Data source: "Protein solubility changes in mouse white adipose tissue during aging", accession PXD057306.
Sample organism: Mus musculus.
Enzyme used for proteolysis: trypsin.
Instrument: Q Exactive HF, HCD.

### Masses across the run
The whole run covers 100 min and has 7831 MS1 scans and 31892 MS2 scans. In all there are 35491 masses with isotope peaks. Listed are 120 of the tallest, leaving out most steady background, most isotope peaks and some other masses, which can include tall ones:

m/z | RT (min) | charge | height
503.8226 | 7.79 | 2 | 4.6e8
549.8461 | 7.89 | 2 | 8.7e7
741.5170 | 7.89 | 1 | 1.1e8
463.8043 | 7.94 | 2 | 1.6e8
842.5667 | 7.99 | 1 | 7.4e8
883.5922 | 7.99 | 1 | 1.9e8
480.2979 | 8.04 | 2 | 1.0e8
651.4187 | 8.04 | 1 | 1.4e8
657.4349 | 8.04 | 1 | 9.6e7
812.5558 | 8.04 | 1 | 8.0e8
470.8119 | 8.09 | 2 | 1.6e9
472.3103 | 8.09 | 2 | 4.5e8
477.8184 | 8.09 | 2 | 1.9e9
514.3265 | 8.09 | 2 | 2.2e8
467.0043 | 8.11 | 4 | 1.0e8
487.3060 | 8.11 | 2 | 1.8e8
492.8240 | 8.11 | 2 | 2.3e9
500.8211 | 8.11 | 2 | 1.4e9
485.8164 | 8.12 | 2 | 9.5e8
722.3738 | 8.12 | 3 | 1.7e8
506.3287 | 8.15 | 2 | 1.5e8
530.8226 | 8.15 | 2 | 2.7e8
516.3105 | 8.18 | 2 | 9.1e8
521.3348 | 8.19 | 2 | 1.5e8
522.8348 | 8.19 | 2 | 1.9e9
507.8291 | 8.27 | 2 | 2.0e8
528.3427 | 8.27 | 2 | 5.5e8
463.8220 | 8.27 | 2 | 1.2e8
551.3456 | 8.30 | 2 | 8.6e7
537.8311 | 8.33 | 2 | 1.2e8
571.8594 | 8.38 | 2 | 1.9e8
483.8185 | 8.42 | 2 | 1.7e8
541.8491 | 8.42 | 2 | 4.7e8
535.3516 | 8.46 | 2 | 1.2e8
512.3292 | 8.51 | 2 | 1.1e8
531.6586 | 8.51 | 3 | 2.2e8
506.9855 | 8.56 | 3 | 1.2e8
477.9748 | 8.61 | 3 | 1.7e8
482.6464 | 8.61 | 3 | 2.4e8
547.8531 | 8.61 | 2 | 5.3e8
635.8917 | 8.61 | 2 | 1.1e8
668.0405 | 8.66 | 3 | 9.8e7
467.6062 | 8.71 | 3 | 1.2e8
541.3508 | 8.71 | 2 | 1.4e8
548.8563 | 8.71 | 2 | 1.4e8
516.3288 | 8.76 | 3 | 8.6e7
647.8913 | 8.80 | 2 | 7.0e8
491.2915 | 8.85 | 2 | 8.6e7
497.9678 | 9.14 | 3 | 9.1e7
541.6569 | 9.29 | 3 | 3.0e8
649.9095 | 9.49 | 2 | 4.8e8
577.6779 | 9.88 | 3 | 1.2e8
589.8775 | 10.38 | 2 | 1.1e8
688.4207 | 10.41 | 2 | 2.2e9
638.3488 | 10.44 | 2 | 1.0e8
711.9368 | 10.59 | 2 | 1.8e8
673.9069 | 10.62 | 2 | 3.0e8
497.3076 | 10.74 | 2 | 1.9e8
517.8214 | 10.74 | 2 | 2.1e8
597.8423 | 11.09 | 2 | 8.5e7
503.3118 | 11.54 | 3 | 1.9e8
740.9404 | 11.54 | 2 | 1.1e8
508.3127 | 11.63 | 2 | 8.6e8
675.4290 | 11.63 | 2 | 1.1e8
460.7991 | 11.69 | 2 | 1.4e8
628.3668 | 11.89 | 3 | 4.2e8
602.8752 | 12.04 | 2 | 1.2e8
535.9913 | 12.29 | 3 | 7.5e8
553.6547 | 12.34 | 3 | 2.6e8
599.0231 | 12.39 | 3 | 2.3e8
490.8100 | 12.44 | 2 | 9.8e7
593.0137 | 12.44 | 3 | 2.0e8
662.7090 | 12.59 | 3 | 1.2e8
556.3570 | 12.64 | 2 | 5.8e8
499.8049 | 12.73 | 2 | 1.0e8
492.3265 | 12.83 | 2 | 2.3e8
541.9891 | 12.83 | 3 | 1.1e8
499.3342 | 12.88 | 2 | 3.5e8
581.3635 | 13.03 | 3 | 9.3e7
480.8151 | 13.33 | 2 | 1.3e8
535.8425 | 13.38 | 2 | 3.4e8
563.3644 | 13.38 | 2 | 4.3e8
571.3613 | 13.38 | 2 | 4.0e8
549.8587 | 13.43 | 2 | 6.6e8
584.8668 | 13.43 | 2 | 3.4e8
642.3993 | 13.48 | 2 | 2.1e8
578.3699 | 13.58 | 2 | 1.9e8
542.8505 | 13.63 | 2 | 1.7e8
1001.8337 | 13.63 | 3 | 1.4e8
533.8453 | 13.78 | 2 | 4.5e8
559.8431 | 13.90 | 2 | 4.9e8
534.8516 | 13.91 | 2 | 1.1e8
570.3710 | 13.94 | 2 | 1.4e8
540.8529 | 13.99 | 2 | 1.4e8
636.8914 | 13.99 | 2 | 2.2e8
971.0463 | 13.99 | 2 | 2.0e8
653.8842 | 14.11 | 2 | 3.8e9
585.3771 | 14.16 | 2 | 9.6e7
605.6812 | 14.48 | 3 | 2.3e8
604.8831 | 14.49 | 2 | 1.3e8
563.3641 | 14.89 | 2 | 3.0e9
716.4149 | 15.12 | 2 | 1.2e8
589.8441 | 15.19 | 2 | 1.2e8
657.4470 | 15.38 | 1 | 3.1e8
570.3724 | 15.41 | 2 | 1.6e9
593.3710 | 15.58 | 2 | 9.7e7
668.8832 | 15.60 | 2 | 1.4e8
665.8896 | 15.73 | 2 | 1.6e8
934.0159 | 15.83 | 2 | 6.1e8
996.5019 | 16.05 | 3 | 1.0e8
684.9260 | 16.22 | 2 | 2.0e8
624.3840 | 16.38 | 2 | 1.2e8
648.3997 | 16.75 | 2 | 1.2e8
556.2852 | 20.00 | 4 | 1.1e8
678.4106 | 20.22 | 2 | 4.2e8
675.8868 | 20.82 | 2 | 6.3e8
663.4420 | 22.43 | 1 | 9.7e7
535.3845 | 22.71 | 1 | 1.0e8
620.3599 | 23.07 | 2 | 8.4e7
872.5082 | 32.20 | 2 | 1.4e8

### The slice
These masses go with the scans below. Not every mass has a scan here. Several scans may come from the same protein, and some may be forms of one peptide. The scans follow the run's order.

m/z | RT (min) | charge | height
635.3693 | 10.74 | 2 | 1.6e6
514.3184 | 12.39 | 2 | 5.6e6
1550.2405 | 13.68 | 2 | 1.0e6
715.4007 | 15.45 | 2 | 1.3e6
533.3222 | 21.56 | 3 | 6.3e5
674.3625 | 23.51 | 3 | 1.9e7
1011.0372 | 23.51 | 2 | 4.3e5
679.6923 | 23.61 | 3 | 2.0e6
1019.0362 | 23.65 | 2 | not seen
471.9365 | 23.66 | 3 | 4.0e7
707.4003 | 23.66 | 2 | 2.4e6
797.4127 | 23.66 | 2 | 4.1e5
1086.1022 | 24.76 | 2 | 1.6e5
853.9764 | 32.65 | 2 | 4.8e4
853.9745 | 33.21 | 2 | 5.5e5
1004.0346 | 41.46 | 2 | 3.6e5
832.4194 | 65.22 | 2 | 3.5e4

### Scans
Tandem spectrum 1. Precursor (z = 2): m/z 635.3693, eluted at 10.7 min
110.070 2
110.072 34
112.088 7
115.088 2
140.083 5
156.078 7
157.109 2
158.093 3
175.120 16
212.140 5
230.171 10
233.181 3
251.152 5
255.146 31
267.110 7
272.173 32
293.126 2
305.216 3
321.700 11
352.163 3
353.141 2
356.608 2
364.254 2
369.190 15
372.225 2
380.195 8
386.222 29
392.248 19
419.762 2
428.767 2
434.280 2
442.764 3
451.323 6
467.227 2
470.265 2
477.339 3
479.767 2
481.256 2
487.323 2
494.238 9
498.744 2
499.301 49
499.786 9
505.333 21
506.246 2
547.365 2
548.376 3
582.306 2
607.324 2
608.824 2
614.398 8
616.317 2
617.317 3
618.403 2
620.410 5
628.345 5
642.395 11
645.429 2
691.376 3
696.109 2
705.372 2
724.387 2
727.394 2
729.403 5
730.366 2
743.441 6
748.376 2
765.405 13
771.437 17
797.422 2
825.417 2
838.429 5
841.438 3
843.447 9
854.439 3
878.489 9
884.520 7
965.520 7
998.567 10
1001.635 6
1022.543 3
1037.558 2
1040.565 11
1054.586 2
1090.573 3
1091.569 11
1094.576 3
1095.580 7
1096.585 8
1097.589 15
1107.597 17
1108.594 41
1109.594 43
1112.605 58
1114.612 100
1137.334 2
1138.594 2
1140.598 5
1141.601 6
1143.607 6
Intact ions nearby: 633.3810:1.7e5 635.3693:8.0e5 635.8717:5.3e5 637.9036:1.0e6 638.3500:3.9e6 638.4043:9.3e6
Peptide candidates:
- [+304.2071]-SLHELNPR	99%
Assigned peaks: y4 at 499.301 | imm. H at 110.072 | y2 at 272.173 | y2-NH3 at 255.146 | b2 at 505.333 | b1 at 392.248 | b4 at 771.437 | y1 at 175.120 | y3-NH3 at 369.190 | y6 at 765.405 | b3 at 642.395 | b6 at 998.567 | int(HELN) at 494.238 | b6++ at 499.786 | y7 at 878.489 | a3 at 614.398 | int(LHE) at 380.195 | b5 at 884.520 | imm. R-NH3 at 112.088 | a4 at 743.441 | y5 at 628.345 | a2 at 477.339 | b5++ at 442.764 | y1-NH3 at 158.093 | whole tag at 305.216 | b2-H2O at 487.323 | a1 at 364.254 | y1-H2O at 157.109 | y6-NH3 at 748.376

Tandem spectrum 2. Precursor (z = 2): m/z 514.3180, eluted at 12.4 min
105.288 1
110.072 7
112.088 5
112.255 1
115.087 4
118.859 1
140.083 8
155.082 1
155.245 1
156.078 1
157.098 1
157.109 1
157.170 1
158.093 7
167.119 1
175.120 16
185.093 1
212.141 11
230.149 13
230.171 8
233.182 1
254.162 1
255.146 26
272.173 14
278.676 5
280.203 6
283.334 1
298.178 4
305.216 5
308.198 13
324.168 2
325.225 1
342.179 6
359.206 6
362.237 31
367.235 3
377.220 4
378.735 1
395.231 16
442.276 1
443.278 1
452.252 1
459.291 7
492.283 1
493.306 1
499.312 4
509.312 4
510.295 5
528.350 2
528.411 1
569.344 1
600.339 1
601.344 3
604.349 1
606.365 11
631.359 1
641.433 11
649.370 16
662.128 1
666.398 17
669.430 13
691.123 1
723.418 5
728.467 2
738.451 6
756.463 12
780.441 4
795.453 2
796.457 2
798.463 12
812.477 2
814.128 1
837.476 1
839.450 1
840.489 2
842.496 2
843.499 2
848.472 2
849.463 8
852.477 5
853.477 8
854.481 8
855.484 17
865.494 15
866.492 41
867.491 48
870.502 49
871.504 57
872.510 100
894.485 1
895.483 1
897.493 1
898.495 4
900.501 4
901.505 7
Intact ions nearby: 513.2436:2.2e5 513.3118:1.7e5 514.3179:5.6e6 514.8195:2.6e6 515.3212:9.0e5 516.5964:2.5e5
Peptide candidates:
- [+304.2071]-GPPLSPR	65%
- something unlisted	35%
Assigned peaks: b1 at 362.237 | y2-NH3 at 255.146 | y6 at 666.398 | y1 at 175.120 | int(PPLS) at 395.231 | y6-NH3 at 649.370 | y2 at 272.173 | b4 at 669.430 | int(PPL) at 308.198 | b5 at 756.463 | a4 at 641.433 | b2 at 459.291 | y1-NH3 at 158.093 | y3 at 359.206 | y3-NH3 at 342.179 | b5-H2O at 738.451 | imm. R-NH3 at 112.088 | whole tag at 305.216 | int(PLS) at 298.178 | a5 at 728.467 | a3 at 528.350 | y1-H2O at 157.109 | y2-H2O at 254.162 | y5 at 569.344 | int(PPLSP) at 492.283

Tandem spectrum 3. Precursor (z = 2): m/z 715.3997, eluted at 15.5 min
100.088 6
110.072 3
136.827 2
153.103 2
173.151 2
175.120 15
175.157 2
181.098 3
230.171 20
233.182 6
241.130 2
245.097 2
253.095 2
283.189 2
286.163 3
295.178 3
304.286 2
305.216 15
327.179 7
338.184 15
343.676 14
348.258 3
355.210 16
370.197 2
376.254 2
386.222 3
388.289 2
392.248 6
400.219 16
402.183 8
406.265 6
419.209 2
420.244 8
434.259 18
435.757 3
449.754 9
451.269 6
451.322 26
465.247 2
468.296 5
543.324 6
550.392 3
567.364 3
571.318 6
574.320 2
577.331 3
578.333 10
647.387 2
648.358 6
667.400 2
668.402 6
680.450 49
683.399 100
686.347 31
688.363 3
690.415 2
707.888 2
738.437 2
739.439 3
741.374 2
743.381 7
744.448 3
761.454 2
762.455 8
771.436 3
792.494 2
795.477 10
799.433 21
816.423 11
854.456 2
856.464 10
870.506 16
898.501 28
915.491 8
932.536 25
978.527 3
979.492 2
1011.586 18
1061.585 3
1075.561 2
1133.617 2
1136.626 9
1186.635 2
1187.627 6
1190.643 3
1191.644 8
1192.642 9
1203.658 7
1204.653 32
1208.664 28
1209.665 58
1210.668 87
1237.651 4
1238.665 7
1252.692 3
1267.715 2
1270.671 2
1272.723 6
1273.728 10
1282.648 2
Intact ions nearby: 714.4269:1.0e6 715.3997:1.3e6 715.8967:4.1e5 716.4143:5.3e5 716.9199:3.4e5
Peptide candidates:
- [+304.2071]-EHDLVLPM[+15.9949]R	99%
Assigned peaks: prec-CH4SO++ at 683.399 | y6-CH4SO at 680.450 | b3 at 686.347 | b5 at 898.501 | y8-CH4SO at 932.536 | b4 at 799.433 | b6 at 1011.586 | b1 at 434.259 | b4++ at 400.219 | a5 at 870.506 | y3-CH4SO at 355.210 | y1 at 175.120 | whole tag at 305.216 | y7-CH4SO at 795.477 | b5++ at 449.754 | y3-NH3 at 402.183 | a1 at 406.265 | b2 at 571.318 | a2 at 543.324 | y4-CH4SO at 468.296 | imm. H at 110.072 | y5-CH4SO at 567.364 | y8-H2O at 978.527 | y6 at 744.448 | a4 at 771.436 | y3 at 419.209 | int(HDLV) at 465.247

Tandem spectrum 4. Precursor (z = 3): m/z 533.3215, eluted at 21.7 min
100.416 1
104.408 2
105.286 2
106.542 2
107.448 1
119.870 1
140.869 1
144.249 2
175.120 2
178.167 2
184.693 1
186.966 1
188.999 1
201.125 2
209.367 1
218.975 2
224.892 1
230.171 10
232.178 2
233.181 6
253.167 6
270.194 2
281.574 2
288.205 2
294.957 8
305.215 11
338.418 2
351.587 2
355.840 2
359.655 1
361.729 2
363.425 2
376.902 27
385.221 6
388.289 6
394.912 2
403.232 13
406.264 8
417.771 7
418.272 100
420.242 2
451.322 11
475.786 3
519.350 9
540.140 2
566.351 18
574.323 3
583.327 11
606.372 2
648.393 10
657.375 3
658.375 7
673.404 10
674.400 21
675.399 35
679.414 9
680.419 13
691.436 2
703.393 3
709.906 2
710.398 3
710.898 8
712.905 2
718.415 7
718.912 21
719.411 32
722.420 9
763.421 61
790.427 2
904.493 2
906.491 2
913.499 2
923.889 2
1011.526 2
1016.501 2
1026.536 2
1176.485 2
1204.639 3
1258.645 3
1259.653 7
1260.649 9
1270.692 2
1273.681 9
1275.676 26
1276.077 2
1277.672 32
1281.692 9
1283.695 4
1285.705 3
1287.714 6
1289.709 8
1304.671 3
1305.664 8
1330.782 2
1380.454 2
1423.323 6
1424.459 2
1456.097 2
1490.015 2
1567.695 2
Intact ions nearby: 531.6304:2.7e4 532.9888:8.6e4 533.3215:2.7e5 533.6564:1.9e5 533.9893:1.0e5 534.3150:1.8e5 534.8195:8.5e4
Peptide candidates:
- [+304.2071]-TIEDLRDK[+304.2071]	99%
Assigned peaks: y4++ at 418.272 | b4 at 763.421 | y2 at 566.351 | y1 at 451.322 | whole tag at 305.215 | b3 at 648.393 | b2 at 519.350 | b1 at 406.264 | int(DLR) at 385.221 | y5++ at 475.786 | b7++ at 574.323 | y3++ at 361.729

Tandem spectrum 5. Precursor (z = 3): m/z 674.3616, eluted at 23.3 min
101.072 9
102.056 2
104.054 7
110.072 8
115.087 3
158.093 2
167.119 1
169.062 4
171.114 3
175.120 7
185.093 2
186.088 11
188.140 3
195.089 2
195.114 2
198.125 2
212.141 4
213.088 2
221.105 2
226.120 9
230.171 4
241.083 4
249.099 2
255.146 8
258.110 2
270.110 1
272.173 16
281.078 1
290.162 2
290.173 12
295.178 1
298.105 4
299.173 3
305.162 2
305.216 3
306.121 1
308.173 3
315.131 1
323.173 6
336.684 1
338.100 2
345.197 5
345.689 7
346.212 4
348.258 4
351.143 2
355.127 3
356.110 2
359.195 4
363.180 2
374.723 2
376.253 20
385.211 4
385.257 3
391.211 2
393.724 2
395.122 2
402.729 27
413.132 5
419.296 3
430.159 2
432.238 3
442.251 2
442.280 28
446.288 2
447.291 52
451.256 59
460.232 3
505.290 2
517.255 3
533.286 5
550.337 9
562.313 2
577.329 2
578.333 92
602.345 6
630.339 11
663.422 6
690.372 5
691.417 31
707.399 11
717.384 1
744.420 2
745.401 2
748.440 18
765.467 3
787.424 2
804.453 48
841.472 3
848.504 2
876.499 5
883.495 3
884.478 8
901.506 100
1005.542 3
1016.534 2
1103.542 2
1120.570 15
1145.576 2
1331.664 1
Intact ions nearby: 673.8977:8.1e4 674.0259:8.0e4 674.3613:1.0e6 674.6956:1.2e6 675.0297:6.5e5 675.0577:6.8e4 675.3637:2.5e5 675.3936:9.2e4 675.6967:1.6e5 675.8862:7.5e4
Peptide candidates:
- [+304.2071]-AAMLGQEDPPQHGLPR	99%
Assigned peaks: y8 at 901.506 | b3 at 578.333 | y8++ at 451.256 | b2 at 447.291 | y7 at 804.453 | b4 at 691.417 | y4 at 442.280 | y7++ at 402.729 | b1 at 376.253 | b5 at 748.440 | y2 at 272.173 | b8 at 1120.570 | y5++ at 290.173 | int(GQ) at 186.088 | int(PPQHGL) at 630.339 | y6 at 707.399 | int(PQ) at 226.120 | imm. Q at 101.072 | a3 at 550.337 | y2-NH3 at 255.146 | imm. H at 110.072 | y8-NH3 at 884.478 | imm. M at 104.054 | y6-NH3++ at 345.689 | y1 at 175.120 | a4 at 663.422 | int(PPQ) at 323.173 | int(PQHGL) at 533.286 | b6 at 876.499 | y6-NH3 at 690.372 | a1 at 348.258 | int(PPQH) at 460.232 | whole tag at 305.216 | int(HGL) at 308.173 | int(PPQHG) at 517.255 | a2 at 419.296 | y3 at 385.257 | b7 at 1005.542 | int(LG) at 171.114 | int(LGQ) at 299.173 | int(PP) at 195.114 | int(PQH) at 363.180 | int(HG) at 195.089 | imm. E at 102.056 | y7-NH3 at 787.424 | y9 at 1016.534 | y5-NH3 at 562.313 | int(DP) at 213.088 | a6 at 848.504 | int(GQED) at 430.159 | int(PQ-CO) at 198.125 | int(QE) at 258.110 | y10 at 1145.576 | int(DP-CO) at 185.093 | y1-NH3 at 158.093 | b8-NH3 at 1103.542 | int(GQE) at 315.131 | int(PP-CO) at 167.119

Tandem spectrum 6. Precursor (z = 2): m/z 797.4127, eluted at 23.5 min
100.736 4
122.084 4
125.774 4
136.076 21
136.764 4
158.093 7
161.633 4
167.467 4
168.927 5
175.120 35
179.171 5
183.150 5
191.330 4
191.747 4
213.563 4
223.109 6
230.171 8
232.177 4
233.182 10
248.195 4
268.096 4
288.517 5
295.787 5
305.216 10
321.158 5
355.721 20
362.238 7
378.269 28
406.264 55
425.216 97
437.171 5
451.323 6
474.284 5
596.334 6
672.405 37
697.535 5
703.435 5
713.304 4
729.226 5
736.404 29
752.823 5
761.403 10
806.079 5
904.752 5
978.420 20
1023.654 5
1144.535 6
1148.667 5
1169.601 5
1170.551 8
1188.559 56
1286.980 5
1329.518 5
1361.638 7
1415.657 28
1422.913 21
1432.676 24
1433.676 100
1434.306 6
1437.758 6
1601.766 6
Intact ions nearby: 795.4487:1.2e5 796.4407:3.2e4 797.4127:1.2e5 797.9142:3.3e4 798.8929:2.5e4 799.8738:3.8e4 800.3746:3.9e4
Peptide candidates:
- [+304.2071]-TPISTYSDSYR	98%
Assigned peaks: y3 at 425.216 | y10 at 1188.559 | b1 at 406.264 | y1 at 175.120 | a1 at 378.269 | imm. Y at 136.076 | y8 at 978.420 | whole tag at 305.216 | y10-H2O at 1170.551 | y1-NH3 at 158.093 | b8 at 1169.601 | y2-NH3 at 321.158 | b4 at 703.435

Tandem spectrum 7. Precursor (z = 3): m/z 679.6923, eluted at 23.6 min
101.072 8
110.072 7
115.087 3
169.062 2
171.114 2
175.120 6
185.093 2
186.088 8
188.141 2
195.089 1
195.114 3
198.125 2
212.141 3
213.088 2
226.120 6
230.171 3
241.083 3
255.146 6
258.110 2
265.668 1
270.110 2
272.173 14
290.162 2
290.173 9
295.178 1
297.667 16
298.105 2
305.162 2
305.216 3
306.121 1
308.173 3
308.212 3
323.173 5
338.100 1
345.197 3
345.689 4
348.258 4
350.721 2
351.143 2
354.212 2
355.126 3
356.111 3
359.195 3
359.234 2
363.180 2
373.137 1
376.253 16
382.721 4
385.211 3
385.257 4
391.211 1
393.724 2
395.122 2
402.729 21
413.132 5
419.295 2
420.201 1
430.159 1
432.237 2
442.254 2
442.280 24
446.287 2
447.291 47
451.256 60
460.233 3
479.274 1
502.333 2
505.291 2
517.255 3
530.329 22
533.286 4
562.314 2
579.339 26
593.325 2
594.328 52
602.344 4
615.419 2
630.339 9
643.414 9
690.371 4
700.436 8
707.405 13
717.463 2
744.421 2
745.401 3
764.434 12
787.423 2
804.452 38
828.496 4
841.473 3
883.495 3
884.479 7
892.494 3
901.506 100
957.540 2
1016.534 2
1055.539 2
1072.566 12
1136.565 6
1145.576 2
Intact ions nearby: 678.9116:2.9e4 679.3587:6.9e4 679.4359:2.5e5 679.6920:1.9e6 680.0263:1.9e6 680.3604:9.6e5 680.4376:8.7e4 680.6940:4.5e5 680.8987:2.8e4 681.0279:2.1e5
Against scan 5, the neutral mass is about 15.99 Da heavier. Recurring here: scan 5's y4, y5++, y7, y7++, y8, y8++, y9 and y10. Shifted by that mass: scan 5's b3 to 594.328, b4 to 707.405, b5 to 764.434, b6 to 892.494, b8 to 1136.565.
Peptide candidates:
- [+304.2071]-AAM[+15.9949]LGQEDPPQHGLPR	99%
Assigned peaks: y8 at 901.506 | y8++ at 451.256 | b3 at 594.328 | b2 at 447.291 | y7 at 804.452 | y5 at 579.339 | y4 at 442.280 | b3-CH4SO at 530.329 | y7++ at 402.729 | b1 at 376.253 | y2 at 272.173 | b4 at 707.405 | b5 at 764.434 | b8-CH4SO at 1072.566 | y5++ at 290.173 | int(PPQHGL) at 630.339 | b4-CH4SO at 643.414 | b5-CH4SO at 700.436 | imm. Q at 101.072 | int(GQ) at 186.088 | y8-NH3 at 884.479 | imm. H at 110.072 | y1 at 175.120 | y2-NH3 at 255.146 | b8 at 1136.565 | int(PQ) at 226.120 | int(PPQ) at 323.173 | y6-NH3++ at 345.689 | int(PQHGL) at 533.286 | y6-NH3 at 690.371 | a1 at 348.258 | b6-CH4SO at 828.496 | y3 at 385.257 | int(PPQHG) at 517.255 | int(PPQH) at 460.233 | int(PP) at 195.114 | b6 at 892.494 | int(QED-H2O) at 355.126 | int(HGL) at 308.173 | whole tag at 305.216 | b7-CH4SO at 957.540 | int(PQH) at 363.180 | a2 at 419.295 | y9 at 1016.534 | int(QE) at 258.110 | int(PQ-CO) at 198.125 | int(LG) at 171.114 | y10 at 1145.576 | y5-NH3 at 562.314 | int(DP-CO) at 185.093 | int(DP) at 213.088 | y7-NH3 at 787.423 | int(GQED) at 430.159 | int(HG) at 195.089 | int(PQHG) at 420.201 | int(QED) at 373.137

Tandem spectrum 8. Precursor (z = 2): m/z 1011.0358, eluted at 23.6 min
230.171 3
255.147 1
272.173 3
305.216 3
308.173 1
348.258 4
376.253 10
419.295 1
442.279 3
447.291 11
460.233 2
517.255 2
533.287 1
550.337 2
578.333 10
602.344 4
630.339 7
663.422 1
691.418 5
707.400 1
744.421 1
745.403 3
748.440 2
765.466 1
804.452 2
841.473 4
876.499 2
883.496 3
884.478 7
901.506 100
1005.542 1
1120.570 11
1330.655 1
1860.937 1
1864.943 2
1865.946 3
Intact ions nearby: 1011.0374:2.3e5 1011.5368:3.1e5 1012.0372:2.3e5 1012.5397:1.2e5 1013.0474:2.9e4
The same neutral mass as scan 5, in a different charge state and at about the same time. Recurring here: that scan's b6, b7, b8, y2, y4, y6, y7 and y8.
Peptide candidates:
- [+304.2071]-AAMLGQEDPPQHGLPR	99%
Assigned peaks: y8 at 901.506 | b8 at 1120.570 | b2 at 447.291 | b3 at 578.333 | b1 at 376.253 | int(PPQHGL) at 630.339 | y8-NH3 at 884.478 | b4 at 691.418 | a1 at 348.258 | y2 at 272.173 | whole tag at 305.216 | y4 at 442.279 | int(PPQHG) at 517.255 | int(PPQH) at 460.233 | y7 at 804.452 | b5 at 748.440 | a3 at 550.337 | b6 at 876.499 | y6 at 707.400 | int(PQHGL) at 533.287 | b7 at 1005.542 | y12 at 1330.655 | a4 at 663.422 | y2-NH3 at 255.147 | a2 at 419.295 | int(HGL) at 308.173

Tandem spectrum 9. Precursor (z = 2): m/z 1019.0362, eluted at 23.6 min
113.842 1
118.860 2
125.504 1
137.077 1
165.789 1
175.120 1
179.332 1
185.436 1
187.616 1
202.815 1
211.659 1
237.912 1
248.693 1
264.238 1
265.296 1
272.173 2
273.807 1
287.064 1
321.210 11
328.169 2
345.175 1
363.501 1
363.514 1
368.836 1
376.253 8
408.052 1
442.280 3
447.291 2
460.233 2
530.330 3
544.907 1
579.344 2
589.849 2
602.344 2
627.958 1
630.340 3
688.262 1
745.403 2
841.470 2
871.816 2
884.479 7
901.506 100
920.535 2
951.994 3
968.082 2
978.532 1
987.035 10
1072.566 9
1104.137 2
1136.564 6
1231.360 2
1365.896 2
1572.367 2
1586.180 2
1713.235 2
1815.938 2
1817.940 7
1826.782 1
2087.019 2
Same neutral mass as scan 7, in a different charge state and at about the same time. The peaks in common include that scan's b1, b2, b8, y1, y2, y4, y5 and y8.
Peptide candidates:
- [+304.2071]-AAM[+15.9949]LGQEDPPQHGLPR	90%
Assigned peaks: y8 at 901.506 | prec-CH4SO++ at 987.035 | b8-CH4SO at 1072.566 | b1 at 376.253 | y8-NH3 at 884.479 | b8 at 1136.564 | b3-CH4SO at 530.330 | int(PPQHGL) at 630.340 | y4 at 442.280 | b2 at 447.291 | y2 at 272.173 | int(PPQH) at 460.233 | y5 at 579.344 | y1 at 175.120

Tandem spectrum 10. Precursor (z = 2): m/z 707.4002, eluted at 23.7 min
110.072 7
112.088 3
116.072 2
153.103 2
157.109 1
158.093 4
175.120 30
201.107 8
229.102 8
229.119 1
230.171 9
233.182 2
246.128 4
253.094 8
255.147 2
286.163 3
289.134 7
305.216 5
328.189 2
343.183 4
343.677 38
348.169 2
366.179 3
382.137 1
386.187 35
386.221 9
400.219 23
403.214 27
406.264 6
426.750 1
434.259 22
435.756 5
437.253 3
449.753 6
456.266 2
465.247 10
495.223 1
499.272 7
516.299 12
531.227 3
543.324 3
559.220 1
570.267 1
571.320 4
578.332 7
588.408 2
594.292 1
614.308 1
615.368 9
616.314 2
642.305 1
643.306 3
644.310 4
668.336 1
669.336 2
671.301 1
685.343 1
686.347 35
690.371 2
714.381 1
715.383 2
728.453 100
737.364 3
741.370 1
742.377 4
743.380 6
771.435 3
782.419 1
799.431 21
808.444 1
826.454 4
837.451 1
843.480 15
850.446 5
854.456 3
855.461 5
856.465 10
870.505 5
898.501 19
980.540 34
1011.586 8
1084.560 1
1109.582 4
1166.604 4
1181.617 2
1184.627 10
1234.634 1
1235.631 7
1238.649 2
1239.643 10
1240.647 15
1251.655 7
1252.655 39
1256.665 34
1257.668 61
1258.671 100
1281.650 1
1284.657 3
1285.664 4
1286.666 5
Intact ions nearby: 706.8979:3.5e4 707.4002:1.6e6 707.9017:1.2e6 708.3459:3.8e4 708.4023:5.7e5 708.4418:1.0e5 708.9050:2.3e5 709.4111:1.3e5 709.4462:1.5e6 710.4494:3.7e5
Against scan 3, the neutral mass is about 16.00 Da lighter. Shared peaks include scan 3's b2, b3, b4, b4++, b5, b5++, b6 and y1. Shifted by that mass: that scan's y3 to 403.214, y6 to 728.453.
Peptide candidates:
- [+304.2071]-EHDLVLPMR	99%
Assigned peaks: y6 at 728.453 | y3-NH3 at 386.187 | b3 at 686.347 | y8 at 980.540 | y1 at 175.120 | y3 at 403.214 | b4++ at 400.219 | b1 at 434.259 | b4 at 799.431 | b5 at 898.501 | y7 at 843.480 | y4 at 516.299 | int(HDLV) at 465.247 | y5 at 615.368 | int(PM) at 229.102 | b6 at 1011.586 | int(HD) at 253.094 | int(PM-CO) at 201.107 | imm. H at 110.072 | y4-NH3 at 499.272 | y2-NH3 at 289.134 | a1 at 406.264 | b5++ at 449.753 | a5 at 870.505 | whole tag at 305.216 | b2 at 571.320 | y7-NH3 at 826.454 | y1-NH3 at 158.093 | a4 at 771.435 | int(HDL) at 366.179 | imm. R-NH3 at 112.088 | a2 at 543.324 | int(DLV) at 328.189 | y1-H2O at 157.109 | b3-H2O at 668.336 | int(DL) at 229.119

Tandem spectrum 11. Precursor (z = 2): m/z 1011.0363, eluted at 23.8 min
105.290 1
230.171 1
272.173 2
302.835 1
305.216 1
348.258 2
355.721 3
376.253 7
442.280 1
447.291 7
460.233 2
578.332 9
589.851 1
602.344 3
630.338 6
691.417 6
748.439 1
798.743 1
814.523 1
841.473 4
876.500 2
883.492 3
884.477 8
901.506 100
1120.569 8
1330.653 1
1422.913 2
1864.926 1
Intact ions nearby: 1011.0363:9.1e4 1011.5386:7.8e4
Same precursor as scan 8 and at about the same time. The peaks in common include scan 8's b4, b5, b6, b8, y2, y4, y8 and y12.
Peptide candidates:
- [+304.2071]-AAMLGQEDPPQHGLPR	99%
Assigned peaks: y8 at 901.506 | b3 at 578.332 | b8 at 1120.569 | y8-NH3 at 884.477 | b1 at 376.253 | b2 at 447.291 | b4 at 691.417 | int(PPQHGL) at 630.338 | b6 at 876.500 | int(PPQH) at 460.233 | a1 at 348.258 | y2 at 272.173 | b5 at 748.439 | y4 at 442.280 | y12 at 1330.653 | whole tag at 305.216

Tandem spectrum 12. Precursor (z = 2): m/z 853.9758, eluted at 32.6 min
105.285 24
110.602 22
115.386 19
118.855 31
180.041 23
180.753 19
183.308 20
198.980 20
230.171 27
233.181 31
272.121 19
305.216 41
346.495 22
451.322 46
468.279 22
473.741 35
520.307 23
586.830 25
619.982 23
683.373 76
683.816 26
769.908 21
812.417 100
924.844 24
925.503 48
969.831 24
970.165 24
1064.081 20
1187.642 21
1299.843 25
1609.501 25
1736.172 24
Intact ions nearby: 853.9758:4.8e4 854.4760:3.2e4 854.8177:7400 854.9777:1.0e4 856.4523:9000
Peptide candidates:
- [+304.2071]-SQYEIMAEK[+304.2071]	98%
Assigned peaks: b4 at 812.417 | b3 at 683.373 | b5 at 925.503 | y1 at 451.322 | whole tag at 305.216 | b2 at 520.307 | y7 at 1187.642

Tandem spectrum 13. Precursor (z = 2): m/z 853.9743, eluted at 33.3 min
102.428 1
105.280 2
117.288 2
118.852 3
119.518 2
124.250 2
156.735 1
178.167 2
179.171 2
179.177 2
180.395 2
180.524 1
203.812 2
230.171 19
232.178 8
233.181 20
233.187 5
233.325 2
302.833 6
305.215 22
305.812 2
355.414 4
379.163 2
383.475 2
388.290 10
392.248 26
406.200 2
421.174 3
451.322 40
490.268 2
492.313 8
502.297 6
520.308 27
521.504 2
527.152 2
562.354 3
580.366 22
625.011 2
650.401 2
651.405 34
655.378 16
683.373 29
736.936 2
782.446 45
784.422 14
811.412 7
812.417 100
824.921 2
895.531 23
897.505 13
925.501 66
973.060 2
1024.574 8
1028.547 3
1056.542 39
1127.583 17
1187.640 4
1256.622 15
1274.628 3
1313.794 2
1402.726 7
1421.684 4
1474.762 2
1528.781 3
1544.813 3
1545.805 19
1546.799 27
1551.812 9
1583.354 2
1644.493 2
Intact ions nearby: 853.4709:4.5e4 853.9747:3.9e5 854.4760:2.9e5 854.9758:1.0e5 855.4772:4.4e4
Same precursor as scan 12. Shared peaks include that scan's b2, b3, b4, b5, y1 and y7.
Peptide candidates:
- [+304.2071]-SQYEIMAEK[+304.2071]	99%
Assigned peaks: b4 at 812.417 | b5 at 925.501 | y4 at 782.446 | y1 at 451.322 | b6 at 1056.542 | y3 at 651.405 | b3 at 683.373 | b2 at 520.308 | b1 at 392.248 | y5 at 895.531 | whole tag at 305.215 | y2 at 580.366 | b7 at 1127.583 | a3 at 655.378 | b8 at 1256.622 | a4 at 784.422 | a5 at 897.505 | a2 at 492.313 | y6 at 1024.574 | b2-H2O at 502.297 | y7 at 1187.640 | a6 at 1028.547 | int(QYE) at 421.174 | y2-H2O at 562.354 | int(YEI) at 406.200

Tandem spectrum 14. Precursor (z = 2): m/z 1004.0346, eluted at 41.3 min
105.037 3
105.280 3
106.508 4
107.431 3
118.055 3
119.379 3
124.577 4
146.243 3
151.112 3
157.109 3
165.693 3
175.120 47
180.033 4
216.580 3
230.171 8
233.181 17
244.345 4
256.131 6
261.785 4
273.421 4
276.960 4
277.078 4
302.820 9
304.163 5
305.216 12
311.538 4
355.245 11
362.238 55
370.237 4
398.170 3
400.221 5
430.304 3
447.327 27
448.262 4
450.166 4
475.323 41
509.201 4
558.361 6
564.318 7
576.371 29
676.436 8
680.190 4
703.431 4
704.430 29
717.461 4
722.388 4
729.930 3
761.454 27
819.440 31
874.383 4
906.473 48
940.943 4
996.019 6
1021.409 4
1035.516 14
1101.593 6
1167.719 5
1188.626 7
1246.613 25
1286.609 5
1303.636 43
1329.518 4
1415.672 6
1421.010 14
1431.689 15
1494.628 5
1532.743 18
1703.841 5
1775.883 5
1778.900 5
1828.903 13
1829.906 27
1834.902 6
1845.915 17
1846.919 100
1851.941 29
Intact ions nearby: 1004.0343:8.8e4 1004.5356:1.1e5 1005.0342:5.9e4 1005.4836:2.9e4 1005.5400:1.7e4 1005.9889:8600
Peptide candidates:
- [+304.2071]-GITQGPNESPSAFLER	99%
Assigned peaks: b1 at 362.238 | y8 at 906.473 | y1 at 175.120 | y12 at 1303.636 | b2 at 475.323 | y7 at 819.440 | b4 at 704.430 | b3 at 576.371 | b5 at 761.454 | a2 at 447.327 | y11 at 1246.613 | y14 at 1532.743 | y13 at 1431.689 | y9 at 1035.516 | whole tag at 305.216 | a4 at 676.436 | y4 at 564.318 | b9 at 1188.626 | b8 at 1101.593 | b3-H2O at 558.361 | int(PSA) at 256.131 | y2 at 304.163 | y12-NH3 at 1286.609 | y3-NH3 at 400.221 | y6 at 722.388 | int(GPNE) at 398.170 | y1-H2O at 157.109

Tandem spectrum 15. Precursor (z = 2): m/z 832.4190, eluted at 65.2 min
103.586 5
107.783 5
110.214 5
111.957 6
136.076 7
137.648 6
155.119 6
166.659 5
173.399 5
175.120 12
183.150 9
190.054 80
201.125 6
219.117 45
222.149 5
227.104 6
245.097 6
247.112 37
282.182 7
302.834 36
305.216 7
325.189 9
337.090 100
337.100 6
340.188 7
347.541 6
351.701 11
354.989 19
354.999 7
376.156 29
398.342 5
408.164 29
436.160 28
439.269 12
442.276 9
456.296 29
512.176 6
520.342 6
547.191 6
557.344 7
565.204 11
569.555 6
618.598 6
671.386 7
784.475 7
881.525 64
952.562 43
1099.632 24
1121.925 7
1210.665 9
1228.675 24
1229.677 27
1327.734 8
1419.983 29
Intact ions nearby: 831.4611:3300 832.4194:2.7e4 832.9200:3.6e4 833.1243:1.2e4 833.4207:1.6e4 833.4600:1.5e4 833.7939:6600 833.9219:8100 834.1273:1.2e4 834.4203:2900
Peptide candidates:
- [+42.0106]-M[+15.9949]M[+15.9949]VEFAPLNTPLAR	99%
Assigned peaks: b2 at 337.090 | b1 at 190.054 | y8 at 881.525 | int(M[+15.9949]V-CO) at 219.117 | y9 at 952.562 | int(M[+15.9949]V) at 247.112 | a3 at 408.164 | y4 at 456.296 | int(M[+15.9949]VE) at 376.156 | b3 at 436.160 | y11 isotope at 1229.677 | y10 at 1099.632 | y11 at 1228.675 | y1 at 175.120 | y4-NH3 at 439.269 | b4 at 565.204 | y11-H2O at 1210.665 | int(PLN) at 325.189 | y12 at 1327.734 | y7 at 784.475 | y5 at 557.344 | y6 at 671.386 | int(APL) at 282.182 | b4-H2O at 547.191

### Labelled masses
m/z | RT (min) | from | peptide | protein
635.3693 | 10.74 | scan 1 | [+304.2071]-SLHELNPR | QNG1
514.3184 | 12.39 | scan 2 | [+304.2071]-GPPLSPR (uncertain) | QNG1, if the peptide is right
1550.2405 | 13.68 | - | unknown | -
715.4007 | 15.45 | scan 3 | [+304.2071]-EHDLVLPM[+15.9949]R | Fasn
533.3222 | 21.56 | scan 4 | [+304.2071]-TIEDLRDK[+304.2071] | Krt19 (or a close relative)
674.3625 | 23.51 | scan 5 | [+304.2071]-AAMLGQEDPPQHGLPR | Fasn
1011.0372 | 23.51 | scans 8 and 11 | [+304.2071]-AAMLGQEDPPQHGLPR | Fasn
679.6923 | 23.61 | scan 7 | [+304.2071]-AAM[+15.9949]LGQEDPPQHGLPR | Fasn
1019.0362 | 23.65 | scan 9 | [+304.2071]-AAM[+15.9949]LGQEDPPQHGLPR | Fasn
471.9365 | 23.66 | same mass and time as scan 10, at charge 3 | [+304.2071]-EHDLVLPMR | Fasn
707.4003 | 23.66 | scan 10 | [+304.2071]-EHDLVLPMR | Fasn
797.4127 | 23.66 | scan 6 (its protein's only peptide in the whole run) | [+304.2071]-TPISTYSDSYR | SPMIP6 (rests on one peptide)
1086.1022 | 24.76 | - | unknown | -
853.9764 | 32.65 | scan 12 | [+304.2071]-SQYEIMAEK[+304.2071] | Krt19 (or a close relative)
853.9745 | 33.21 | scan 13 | [+304.2071]-SQYEIMAEK[+304.2071] | Krt19 (or a close relative)
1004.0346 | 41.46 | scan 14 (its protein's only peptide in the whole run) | [+304.2071]-GITQGPNESPSAFLER | gag-pro-pol (rests on one peptide)
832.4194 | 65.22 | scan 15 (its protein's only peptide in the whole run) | [+42.0106]-M[+15.9949]M[+15.9949]VEFAPLNTPLAR | Mogat1 (rests on one peptide)

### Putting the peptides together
- Scans 3, 5, 7, 8, 9, 10 and 11: 2 peptides of Fatty acid synthase (Fasn, P19096). These scans cover residues 1160-1175 and 2163-2171 of its 2504 residues.
- Scans 4, 12 and 13: 2 peptides of Keratin, type I cytoskeletal 19 (Krt19, P19001). These scans cover residues 136-143 and 257-265 of its 403 residues.